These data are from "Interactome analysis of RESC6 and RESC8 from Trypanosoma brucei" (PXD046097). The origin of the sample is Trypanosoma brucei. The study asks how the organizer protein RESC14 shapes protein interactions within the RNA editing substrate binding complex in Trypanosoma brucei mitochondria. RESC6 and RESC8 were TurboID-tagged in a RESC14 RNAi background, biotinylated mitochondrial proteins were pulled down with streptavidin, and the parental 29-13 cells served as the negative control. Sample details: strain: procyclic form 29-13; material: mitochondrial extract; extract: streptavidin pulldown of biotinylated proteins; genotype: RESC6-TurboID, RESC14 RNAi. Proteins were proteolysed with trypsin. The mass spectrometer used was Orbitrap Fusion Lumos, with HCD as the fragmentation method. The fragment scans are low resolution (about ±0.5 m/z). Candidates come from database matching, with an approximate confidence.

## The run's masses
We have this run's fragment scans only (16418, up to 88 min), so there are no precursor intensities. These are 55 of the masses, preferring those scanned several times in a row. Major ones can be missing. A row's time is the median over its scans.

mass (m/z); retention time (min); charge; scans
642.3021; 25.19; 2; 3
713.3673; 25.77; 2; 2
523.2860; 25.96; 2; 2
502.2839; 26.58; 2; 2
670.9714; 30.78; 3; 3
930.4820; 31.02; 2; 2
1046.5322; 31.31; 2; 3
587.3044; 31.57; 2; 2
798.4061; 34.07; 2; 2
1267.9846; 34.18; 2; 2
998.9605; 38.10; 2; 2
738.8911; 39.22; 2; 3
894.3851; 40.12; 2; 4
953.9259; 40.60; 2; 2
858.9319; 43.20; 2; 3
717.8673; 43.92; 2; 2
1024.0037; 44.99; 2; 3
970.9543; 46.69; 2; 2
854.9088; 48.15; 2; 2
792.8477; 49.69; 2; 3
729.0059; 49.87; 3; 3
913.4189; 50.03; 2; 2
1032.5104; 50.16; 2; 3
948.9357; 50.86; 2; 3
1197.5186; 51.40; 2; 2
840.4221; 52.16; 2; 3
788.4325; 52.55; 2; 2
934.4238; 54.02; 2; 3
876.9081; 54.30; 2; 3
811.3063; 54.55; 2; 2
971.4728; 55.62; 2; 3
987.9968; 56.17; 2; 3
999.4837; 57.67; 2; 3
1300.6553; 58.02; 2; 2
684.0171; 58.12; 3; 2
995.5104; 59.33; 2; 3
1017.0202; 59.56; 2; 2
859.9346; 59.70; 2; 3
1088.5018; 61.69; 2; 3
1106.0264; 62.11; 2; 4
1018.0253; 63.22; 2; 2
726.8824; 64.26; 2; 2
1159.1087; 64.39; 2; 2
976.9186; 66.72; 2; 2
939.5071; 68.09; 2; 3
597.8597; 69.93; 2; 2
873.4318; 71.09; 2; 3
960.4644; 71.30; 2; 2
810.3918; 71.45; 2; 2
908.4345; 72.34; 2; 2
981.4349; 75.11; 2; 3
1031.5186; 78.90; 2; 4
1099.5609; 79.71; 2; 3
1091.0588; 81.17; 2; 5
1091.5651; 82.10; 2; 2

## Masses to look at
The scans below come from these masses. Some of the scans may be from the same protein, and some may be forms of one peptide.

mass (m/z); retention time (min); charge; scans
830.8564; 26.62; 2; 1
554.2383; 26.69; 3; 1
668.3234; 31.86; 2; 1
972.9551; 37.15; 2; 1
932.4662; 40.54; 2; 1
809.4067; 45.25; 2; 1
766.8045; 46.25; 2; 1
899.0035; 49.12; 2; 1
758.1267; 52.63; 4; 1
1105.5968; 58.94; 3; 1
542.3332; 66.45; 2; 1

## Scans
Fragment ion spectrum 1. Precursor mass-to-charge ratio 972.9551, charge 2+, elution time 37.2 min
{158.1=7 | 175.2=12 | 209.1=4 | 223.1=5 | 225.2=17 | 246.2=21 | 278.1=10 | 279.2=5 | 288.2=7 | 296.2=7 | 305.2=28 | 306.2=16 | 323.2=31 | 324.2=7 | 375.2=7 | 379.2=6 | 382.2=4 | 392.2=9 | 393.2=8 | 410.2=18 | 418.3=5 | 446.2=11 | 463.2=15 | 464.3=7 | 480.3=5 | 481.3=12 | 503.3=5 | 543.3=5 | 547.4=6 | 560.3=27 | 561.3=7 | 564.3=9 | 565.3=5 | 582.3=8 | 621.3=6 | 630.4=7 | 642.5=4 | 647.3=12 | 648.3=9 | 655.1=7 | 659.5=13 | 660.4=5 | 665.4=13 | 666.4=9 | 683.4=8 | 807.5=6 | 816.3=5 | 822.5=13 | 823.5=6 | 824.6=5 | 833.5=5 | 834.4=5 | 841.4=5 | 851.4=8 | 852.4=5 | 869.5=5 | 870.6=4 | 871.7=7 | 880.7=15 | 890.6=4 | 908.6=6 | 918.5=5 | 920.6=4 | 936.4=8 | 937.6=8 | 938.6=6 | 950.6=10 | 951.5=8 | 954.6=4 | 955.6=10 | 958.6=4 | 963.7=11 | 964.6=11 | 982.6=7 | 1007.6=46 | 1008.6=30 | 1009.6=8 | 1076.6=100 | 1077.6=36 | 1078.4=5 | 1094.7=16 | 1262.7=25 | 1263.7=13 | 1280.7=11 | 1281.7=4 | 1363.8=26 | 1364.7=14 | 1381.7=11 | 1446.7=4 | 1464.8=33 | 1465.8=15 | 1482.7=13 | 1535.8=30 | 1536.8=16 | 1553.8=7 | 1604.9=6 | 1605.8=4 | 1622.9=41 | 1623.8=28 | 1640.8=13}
Match: none found

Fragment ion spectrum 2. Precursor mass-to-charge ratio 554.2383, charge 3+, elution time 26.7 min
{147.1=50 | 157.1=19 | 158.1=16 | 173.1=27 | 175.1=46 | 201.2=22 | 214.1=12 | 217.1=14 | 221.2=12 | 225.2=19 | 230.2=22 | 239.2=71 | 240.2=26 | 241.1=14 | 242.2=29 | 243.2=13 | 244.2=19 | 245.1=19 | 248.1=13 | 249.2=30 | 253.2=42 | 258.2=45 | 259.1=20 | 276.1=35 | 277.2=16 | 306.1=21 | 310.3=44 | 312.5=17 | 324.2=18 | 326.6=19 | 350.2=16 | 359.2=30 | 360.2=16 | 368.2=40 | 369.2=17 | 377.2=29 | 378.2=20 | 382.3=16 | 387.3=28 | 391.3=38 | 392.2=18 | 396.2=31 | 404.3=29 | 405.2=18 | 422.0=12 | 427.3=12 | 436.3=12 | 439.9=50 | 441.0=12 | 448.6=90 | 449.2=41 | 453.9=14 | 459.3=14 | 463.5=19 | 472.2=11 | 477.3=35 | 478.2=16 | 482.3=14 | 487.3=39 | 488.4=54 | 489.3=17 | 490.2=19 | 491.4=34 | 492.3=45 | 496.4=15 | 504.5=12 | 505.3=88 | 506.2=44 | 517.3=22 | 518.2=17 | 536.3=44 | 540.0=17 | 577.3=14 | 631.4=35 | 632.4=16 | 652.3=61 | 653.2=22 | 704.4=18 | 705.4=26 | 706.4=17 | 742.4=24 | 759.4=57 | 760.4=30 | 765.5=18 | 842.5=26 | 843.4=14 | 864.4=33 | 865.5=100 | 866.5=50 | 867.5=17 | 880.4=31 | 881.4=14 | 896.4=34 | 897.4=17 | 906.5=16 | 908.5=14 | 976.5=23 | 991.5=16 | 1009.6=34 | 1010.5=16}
Match: HTEHFEDIC[Carbamidomethyl]SEEK (99%)
Protein: SET domain-containing protein (Tb04.1D20.170, Q57Y34)
What each peak is:
448.6: b7^2+
239.2: b2
652.3: y5 or b5
147.1: y1
492.3: y4
253.2: b4^2+
368.2: b3
391.3: b6^2+
276.1: y2
1009.6: b8 or y8
896.4: b7
880.4: y7
387.3: y3-H2O
405.2: y3
765.5: y6
897.4: b7 13C
350.2: b3-H2O
496.4: b8-H2O^2+ or y8-H2O^2+
881.4: y7 13C
221.2: b2-H2O

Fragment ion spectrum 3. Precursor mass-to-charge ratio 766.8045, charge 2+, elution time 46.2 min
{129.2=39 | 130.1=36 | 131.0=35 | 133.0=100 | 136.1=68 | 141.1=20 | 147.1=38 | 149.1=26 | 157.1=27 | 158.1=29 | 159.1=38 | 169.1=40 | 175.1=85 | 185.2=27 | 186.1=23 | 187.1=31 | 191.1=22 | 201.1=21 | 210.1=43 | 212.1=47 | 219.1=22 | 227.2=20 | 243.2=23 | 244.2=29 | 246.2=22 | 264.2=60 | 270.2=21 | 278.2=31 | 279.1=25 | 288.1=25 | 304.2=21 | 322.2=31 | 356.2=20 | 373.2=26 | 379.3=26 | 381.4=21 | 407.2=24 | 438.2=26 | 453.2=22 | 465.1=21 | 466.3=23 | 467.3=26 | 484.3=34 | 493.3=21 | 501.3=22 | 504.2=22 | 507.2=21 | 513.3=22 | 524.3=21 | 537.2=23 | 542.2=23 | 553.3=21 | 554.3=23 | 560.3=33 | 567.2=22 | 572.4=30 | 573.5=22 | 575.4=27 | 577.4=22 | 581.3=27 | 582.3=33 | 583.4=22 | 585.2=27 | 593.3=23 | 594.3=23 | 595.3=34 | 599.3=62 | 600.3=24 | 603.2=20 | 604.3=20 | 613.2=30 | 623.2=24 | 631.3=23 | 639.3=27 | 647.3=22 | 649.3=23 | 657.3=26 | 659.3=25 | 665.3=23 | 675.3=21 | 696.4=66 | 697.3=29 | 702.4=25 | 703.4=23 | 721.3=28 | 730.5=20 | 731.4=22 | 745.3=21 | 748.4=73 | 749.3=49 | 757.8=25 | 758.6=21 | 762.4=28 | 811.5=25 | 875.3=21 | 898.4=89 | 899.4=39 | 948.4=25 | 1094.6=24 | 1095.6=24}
Match: ADPNGSQDYFSSMN (98%)
Protein: thioredoxin-dependent peroxiredoxin (Tb09.160.4250, Q38EX8)
What each peak is:
133.0: y1
748.4: y6
136.1: Imm-Y
264.2: y2
169.1: b2-H2O
159.1: a2
187.1: b2
585.2: y5
438.2: y4 or b5-NH3
757.8: precursor-H2O^2+
948.4: b9
1095.6: b10
542.2: b6
567.2: y5-H2O
246.2: y2-H2O
524.3: b6-H2O

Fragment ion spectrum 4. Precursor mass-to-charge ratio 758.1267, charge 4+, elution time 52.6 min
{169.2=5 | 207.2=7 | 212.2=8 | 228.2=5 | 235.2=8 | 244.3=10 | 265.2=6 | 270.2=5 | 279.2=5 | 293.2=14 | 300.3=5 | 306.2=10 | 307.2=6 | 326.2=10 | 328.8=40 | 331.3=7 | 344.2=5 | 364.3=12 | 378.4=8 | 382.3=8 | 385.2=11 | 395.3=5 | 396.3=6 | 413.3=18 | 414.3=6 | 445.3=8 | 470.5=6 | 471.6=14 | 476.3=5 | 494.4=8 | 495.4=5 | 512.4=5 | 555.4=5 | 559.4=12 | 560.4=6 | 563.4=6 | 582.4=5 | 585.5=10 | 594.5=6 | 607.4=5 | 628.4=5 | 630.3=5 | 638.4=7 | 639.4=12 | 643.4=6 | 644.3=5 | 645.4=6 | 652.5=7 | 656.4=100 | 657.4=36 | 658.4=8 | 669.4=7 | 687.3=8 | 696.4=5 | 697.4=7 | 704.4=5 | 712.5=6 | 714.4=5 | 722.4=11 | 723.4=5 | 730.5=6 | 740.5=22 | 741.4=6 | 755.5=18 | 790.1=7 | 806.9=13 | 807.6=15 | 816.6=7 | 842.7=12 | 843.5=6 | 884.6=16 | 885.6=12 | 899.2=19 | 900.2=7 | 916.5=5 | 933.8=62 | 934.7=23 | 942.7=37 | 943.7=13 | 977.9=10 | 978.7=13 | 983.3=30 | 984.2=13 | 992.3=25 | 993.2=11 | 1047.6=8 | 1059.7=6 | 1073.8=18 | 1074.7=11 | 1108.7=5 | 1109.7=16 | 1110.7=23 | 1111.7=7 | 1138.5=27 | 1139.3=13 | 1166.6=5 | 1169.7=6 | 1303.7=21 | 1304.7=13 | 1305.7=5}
Match: FSFLSDPSERHPPDALSVYEVPNNSPK (99%)
Protein: SET domain-containing protein (Tb04.1D20.170, Q57Y34)
What each peak is:
656.4: y6
933.8: b17-H2O^2+
328.8: y6^2+
942.7: b17^2+
657.4: y6 13C
983.3: b18-H2O^2+
1138.5: b20^2+
992.3: b18^2+
1303.7: b11
899.2: b16^2+
1073.8: b19^2+
755.5: y7
1109.7: y20-H2O^2+
884.6: y8
1304.7: b11 13C
364.3: b3-H2O
559.4: y5
639.4: y6-NH3
842.7: b15^2+
244.3: y2
235.2: b2
1047.6: y9
378.4: y7^2+
445.3: y4
382.3: b3
331.3: y3
697.4: b6
207.2: a2
560.4: y5 13C
582.4: b5
1166.6: b10

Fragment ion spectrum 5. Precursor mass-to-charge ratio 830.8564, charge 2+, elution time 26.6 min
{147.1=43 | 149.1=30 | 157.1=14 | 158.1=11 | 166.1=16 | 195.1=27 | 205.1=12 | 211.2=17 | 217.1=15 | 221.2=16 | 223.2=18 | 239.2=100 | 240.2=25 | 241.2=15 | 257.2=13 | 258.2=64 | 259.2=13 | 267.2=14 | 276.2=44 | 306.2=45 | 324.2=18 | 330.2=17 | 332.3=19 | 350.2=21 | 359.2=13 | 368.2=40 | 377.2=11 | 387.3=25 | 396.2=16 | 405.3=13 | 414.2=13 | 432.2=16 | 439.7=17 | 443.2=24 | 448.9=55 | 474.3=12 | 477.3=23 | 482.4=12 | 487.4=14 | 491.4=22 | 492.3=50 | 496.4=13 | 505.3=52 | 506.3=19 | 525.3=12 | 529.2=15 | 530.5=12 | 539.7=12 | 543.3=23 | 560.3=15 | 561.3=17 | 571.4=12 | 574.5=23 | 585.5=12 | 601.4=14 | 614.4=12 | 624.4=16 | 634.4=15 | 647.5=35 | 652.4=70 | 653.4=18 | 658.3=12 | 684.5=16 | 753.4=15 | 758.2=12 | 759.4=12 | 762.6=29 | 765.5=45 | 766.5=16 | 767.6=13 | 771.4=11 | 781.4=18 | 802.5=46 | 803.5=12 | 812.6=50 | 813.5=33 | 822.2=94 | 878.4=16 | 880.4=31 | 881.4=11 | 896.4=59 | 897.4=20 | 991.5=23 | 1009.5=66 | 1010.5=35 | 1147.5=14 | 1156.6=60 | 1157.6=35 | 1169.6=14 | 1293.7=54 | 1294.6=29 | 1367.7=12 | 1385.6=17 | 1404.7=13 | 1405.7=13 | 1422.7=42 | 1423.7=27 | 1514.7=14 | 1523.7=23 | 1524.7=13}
Same neutral mass as scan 2, in a different charge state and at about the same time. Recurring here: that scan's b7, b7^2+, y1, y2, y3, y4, y6 and y7.
Match: HTEHFEDIC[Carbamidomethyl]SEEK (99%)
Protein: SET domain-containing protein (Tb04.1D20.170, Q57Y34)
What each peak is:
239.2: b2
822.2: precursor-H2O^2+
652.4: y5 or b5
1009.5: y8
258.2: y2-H2O
1156.6: y9
896.4: b7
448.9: b7^2+
1293.7: y10
505.3: b4
492.3: y4
765.5: y6
276.2: y2
147.1: y1
1422.7: y11
368.2: b3
647.5: y10^2+
1157.6: y9 13C
1010.5: y8 13C
880.4: y7
762.6: y12^2+
1294.6: y10 13C
1423.7: y11 13C
387.3: y3-H2O
991.5: b8-H2O or y8-H2O
477.3: a4
1523.7: y12
350.2: b3-H2O
897.4: b7 13C
506.3: b4 13C
781.4: b6
211.2: a2
1385.6: b11
624.4: a5
766.5: y6 13C
221.2: b2-H2O
878.4: b7-H2O
753.4: a6 or y12-H2O^2+
634.4: b5-H2O or y5-H2O
487.4: b4-H2O
1514.7: b12
1169.6: b9
405.3: y3
1404.7: y11-H2O
1405.7: y11-H2O 13C
1524.7: y12 13C
474.3: y4-H2O
1367.7: b11-H2O
881.4: y7 13C

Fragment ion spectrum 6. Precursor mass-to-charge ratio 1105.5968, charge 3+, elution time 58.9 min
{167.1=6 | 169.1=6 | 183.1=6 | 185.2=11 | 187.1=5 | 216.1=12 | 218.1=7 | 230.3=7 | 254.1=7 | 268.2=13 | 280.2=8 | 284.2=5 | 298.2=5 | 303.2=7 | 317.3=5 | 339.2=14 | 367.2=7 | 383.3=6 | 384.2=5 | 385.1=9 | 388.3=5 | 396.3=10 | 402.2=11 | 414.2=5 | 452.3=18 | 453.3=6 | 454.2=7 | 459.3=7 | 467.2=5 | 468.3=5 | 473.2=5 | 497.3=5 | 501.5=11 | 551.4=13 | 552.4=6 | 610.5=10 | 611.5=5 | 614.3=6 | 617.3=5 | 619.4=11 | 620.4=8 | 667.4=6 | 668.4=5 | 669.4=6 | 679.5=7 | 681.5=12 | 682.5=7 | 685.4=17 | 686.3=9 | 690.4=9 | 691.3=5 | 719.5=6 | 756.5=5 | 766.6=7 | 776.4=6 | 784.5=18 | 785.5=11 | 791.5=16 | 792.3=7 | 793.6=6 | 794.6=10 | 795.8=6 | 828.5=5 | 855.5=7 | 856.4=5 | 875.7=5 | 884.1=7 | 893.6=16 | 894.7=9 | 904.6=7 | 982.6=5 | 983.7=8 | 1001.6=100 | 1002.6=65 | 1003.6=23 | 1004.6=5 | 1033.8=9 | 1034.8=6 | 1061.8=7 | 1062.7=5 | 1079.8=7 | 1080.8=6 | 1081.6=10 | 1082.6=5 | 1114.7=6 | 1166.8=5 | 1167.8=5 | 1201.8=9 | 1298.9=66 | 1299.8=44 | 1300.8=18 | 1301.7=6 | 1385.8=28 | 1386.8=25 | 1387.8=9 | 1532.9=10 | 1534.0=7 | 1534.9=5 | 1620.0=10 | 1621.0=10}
Match: LTKPAVAIVSVSQGESQSFSPSIPLTAC[Carbamidomethyl]AAVAK (99%)
Protein: Aldehyde dehydrogenase domain-containing protein (Tb08.6H23.40, Q57U66)
What each peak is:
1001.6: y10
1298.9: y13
1002.6: y10 13C
1299.8: y13 13C
1385.8: y14
1386.8: y14 13C
784.5: b16^2+
893.6: b9
791.5: y8
681.5: b7
501.5: y10^2+
619.4: y6
396.3: y8^2+
1532.9: y15
794.6: b8
1621.0: y16 13C
610.5: b6
1620.0: y16
894.7: b9 13C
690.4: y7
1201.8: y12
983.7: y10-H2O
459.3: y5
1079.8: b11
1534.0: y15 13C
1061.8: b11-H2O
766.6: a8
230.3: y5^2+
792.3: y8 13C
218.1: y2
904.6: y9
682.5: b7 13C
1080.8: b11 13C
1114.7: y11
795.8: b8 13C
691.3: y7 13C
875.7: b9-H2O
1062.7: b11-H2O 13C
388.3: y4
1166.8: b12
317.3: y3
982.6: y19^2+

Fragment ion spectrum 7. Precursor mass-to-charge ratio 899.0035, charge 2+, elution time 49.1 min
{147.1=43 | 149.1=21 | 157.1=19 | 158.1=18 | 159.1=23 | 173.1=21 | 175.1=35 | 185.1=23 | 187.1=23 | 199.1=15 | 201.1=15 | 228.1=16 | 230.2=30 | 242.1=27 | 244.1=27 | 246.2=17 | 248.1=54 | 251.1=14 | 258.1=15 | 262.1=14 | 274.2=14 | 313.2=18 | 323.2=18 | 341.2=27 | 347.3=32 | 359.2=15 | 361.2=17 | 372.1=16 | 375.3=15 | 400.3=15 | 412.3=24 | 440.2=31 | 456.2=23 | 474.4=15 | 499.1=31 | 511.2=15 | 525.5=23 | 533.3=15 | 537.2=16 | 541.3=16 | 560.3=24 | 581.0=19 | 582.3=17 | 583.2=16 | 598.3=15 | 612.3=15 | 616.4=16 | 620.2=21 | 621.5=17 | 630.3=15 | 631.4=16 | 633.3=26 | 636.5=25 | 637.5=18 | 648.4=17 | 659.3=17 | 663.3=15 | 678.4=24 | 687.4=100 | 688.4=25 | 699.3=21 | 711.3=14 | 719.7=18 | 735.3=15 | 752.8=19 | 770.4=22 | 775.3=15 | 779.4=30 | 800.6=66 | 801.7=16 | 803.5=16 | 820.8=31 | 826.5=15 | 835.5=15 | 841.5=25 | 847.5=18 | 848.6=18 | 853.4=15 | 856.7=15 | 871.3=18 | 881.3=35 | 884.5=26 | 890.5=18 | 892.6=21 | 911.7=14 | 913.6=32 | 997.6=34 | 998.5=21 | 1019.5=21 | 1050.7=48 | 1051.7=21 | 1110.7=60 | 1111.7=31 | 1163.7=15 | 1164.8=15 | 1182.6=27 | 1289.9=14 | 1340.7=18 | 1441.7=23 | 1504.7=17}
Match: GVTTGTMVHILPGSVVTK (99%)
Protein: Uncharacterized protein (Tb11.01.2650, Q383J1)
What each peak is:
687.4: y7
800.6: y8
1110.7: b11
248.1: y2
1050.7: y10
147.1: y1
997.6: b10
913.6: y9
347.3: y3
1111.7: b11 13C
820.8: y16^2+
230.2: a3 or y2-H2O
341.2: b4-H2O
884.5: b9
688.4: y7 13C
1051.7: y10 13C
998.5: b10 13C
157.1: b2
648.4: b7
801.7: y8 13C
258.1: b3
630.3: b7-H2O
533.3: y5
359.2: b4

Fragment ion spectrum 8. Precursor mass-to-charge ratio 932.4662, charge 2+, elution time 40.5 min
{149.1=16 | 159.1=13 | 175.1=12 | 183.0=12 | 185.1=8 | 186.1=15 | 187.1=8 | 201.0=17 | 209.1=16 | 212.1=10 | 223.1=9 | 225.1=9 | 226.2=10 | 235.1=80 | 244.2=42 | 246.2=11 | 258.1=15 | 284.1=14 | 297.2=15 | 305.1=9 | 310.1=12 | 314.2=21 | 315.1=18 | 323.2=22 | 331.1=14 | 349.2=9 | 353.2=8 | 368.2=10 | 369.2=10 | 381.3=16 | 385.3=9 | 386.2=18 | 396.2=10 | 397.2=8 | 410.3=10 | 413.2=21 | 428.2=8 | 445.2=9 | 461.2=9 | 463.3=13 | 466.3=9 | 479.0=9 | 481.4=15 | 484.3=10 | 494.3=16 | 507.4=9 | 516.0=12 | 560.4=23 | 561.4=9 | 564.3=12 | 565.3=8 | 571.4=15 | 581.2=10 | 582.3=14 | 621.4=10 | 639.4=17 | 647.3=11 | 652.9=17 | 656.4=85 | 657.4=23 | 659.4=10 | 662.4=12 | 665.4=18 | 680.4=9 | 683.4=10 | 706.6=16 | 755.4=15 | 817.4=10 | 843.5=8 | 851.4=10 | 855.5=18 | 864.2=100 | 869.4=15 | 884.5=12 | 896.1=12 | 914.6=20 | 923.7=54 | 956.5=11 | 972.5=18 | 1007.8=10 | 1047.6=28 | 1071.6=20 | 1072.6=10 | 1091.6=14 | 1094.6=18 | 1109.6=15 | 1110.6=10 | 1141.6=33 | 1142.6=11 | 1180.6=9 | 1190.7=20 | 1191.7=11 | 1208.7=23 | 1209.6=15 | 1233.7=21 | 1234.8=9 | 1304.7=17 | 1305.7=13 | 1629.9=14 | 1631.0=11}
Relative to scan 4, this peptide measures about 1165.56 Da lighter. The peaks in common include scan 4's y2, y3, y4, y6, y7, y8 and y9.
Match: HPPDALSVYEVPNNSPK (98%)
Protein: SET domain-containing protein (Tb04.1D20.170, Q57Y34)
What each peak is:
864.2: y16^2+
656.4: y6
235.1: b2
923.7: precursor-H2O^2+
244.2: y2
1047.6: y9
657.4: y6 13C
1208.7: b11
1233.7: y11
314.2: b3-H2O or y3-NH3
1190.7: b11-H2O
1109.6: b10
1209.6: b11 13C
755.4: y7
1091.6: b10-H2O
1629.9: y15
331.1: y3
884.5: y8
1631.0: y15 13C
1191.7: b11-H2O 13C
1110.6: b10 13C
226.2: y2-H2O
817.4: b8
445.2: y4
1234.8: y11 13C

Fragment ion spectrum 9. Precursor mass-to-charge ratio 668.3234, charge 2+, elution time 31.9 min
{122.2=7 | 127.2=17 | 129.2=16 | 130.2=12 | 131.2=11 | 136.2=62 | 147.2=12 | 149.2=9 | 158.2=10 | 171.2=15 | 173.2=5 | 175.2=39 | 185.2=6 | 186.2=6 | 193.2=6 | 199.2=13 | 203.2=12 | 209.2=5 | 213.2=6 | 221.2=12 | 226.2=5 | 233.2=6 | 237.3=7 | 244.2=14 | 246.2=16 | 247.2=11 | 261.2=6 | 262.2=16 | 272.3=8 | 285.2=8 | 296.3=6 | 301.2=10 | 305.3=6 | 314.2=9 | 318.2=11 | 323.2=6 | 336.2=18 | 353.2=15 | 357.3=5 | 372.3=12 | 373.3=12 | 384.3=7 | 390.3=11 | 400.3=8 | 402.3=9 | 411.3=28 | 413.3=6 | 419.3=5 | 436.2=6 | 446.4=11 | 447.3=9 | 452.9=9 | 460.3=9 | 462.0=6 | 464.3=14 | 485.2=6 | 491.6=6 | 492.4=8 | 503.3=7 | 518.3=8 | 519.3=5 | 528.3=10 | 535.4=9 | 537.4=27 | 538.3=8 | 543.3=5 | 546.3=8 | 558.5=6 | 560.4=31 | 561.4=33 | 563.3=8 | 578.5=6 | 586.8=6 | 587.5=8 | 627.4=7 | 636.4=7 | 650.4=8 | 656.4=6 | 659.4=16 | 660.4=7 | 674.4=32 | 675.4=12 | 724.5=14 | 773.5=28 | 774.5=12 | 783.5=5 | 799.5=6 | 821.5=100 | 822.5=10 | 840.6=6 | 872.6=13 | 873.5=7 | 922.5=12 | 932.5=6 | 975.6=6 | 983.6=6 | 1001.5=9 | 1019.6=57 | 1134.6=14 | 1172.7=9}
Match: YGDQVVHFQDK (99%)
Protein: Uncharacterized protein (Tb11.01.2650, Q383J1)
What each peak is:
674.4: y5
773.5: y6
537.4: y4
336.2: b3
659.4: precursor-H2O^2+
262.2: y2
129.2: y1-H2O
244.2: y2-H2O
464.3: b4
872.6: y7
221.2: b2
373.3: y3-NH3
203.2: b2-H2O
147.2: y1
675.4: y5 13C
372.3: y3-H2O
774.5: y6 13C
390.3: y3
318.2: b3-H2O
1172.7: y10
535.4: a5
546.3: b5-NH3
538.3: y4 13C
563.3: b5
873.5: y7 13C
558.5: y9^2+
983.6: y8-NH3
436.2: a4
656.4: y5-H2O
193.2: a2
799.5: b7

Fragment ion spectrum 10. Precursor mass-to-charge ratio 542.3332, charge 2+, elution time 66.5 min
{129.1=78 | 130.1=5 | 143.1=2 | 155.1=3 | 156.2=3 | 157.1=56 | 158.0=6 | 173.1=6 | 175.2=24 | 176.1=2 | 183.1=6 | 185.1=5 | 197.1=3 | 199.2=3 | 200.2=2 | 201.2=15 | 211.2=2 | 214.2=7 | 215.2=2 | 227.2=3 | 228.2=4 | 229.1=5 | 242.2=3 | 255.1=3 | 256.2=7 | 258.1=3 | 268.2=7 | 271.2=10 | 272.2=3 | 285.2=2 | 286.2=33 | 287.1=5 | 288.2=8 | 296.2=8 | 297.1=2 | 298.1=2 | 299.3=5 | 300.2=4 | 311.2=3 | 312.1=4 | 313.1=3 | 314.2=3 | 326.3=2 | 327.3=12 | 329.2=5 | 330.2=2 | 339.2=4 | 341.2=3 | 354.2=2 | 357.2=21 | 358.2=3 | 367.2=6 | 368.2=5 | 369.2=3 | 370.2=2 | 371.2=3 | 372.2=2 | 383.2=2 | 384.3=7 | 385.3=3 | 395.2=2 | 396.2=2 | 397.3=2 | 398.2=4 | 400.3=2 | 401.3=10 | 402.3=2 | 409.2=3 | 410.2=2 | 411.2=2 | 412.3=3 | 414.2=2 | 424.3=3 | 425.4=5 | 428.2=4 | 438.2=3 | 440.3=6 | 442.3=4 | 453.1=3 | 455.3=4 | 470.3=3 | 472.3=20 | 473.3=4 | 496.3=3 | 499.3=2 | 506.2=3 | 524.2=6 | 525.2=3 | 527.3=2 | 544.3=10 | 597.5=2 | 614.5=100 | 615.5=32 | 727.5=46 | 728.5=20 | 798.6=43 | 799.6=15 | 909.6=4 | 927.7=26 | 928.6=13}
Match: GVEAIAAALLR (99%)
Protein: Aldehyde dehydrogenase domain-containing protein (Tb08.6H23.40, Q57U66)
What each peak is:
614.5: y6
129.1: a2
157.1: b2
727.5: y7
798.6: y8
286.2: b3
615.5: y6 13C
927.7: y9
175.2: y1
357.2: b4
472.3: y4
728.5: y7 13C
799.6: y8 13C
928.6: y9 13C
271.2: y2-NH3
401.3: y3
288.2: y2
268.2: b3-H2O
384.3: y3-NH3
329.2: a4
473.3: y4 13C
339.2: b4-H2O
358.2: b4 13C
470.3: b5
402.3: y3 13C
597.5: y6-NH3

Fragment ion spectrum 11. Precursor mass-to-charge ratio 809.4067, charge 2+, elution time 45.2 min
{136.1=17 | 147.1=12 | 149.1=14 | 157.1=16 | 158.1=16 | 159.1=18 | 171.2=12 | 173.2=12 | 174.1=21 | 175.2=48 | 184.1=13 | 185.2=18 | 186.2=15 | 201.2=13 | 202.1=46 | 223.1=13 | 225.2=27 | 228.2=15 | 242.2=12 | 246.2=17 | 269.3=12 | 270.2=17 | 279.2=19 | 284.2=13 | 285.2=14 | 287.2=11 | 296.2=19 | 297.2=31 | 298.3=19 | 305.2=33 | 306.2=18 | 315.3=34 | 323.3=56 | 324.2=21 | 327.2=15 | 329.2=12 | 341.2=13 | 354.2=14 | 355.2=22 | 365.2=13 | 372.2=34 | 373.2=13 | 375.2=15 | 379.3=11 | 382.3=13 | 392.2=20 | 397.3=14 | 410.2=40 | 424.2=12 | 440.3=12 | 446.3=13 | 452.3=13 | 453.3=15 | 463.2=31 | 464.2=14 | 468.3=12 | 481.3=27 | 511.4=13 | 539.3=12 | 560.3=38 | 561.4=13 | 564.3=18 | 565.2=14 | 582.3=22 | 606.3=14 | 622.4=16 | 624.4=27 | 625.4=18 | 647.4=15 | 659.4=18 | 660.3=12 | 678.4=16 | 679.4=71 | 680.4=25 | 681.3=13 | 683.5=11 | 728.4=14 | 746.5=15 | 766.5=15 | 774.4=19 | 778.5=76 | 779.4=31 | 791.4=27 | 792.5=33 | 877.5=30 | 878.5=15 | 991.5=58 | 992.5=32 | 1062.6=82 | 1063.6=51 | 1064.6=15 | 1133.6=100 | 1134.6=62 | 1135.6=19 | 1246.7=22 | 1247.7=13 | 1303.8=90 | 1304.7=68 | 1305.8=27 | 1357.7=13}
Match: NSIGLAANVVGSC[Carbamidomethyl]AER (99%)
Protein: Aldehyde dehydrogenase domain-containing protein (Tb08.6H23.40, Q57U66)
What each peak is:
1133.6: y11
1303.8: y13
1062.6: y10
778.5: y7
679.4: y6
1304.7: y13 13C
1134.6: y11 13C
991.5: y9
1063.6: y10 13C
175.2: y1
202.1: b2
315.3: b3
372.2: b4
992.5: y9 13C
779.4: y7 13C
297.2: b3-H2O
877.5: y8
680.4: y6 13C
1246.7: y12
355.2: b4-NH3
174.1: a2
185.2: b2-NH3
622.4: y5
375.2: y3
878.5: y8 13C
354.2: b4-H2O
1247.7: y12 13C
184.1: b2-H2O
468.3: b5-NH3
539.3: b6-NH3
287.2: a3 or y2-NH3

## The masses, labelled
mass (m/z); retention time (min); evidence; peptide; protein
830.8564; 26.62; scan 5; HTEHFEDIC[Carbamidomethyl]SEEK; Tb04.1D20.170
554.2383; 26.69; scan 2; HTEHFEDIC[Carbamidomethyl]SEEK; Tb04.1D20.170
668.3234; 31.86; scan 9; YGDQVVHFQDK; Uncharacterized protein (Q383J1)
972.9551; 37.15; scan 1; unassigned; -
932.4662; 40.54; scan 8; HPPDALSVYEVPNNSPK; Tb04.1D20.170
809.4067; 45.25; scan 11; NSIGLAANVVGSC[Carbamidomethyl]AER; Tb08.6H23.40
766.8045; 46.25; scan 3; ADPNGSQDYFSSMN; thioredoxin-dependent peroxiredoxin (Q38EX8)
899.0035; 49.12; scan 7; GVTTGTMVHILPGSVVTK; Uncharacterized protein (Q383J1)
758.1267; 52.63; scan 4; FSFLSDPSERHPPDALSVYEVPNNSPK; Tb04.1D20.170
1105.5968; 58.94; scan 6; LTKPAVAIVSVSQGESQSFSPSIPLTAC[Carbamidomethyl]AAVAK; Tb08.6H23.40
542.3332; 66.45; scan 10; GVEAIAAALLR; Tb08.6H23.40

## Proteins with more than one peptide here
- Scans 2, 4, 5 and 8: 3 peptides of SET domain-containing protein (Tb04.1D20.170, Q57Y34). These scans cover residues 63-89 and 408-420 of its 563 residues.
- Scans 6, 10 and 11: 3 peptides of Aldehyde dehydrogenase domain-containing protein (Tb08.6H23.40, Q57U66). These scans cover residues 134-149, 208-218 and 345-377 of its 559 residues.
- Scans 7 and 9: 2 peptides of Uncharacterized protein (Tb11.01.2650, Q383J1). These scans cover residues 298-315 and 365-375 of its 470 residues.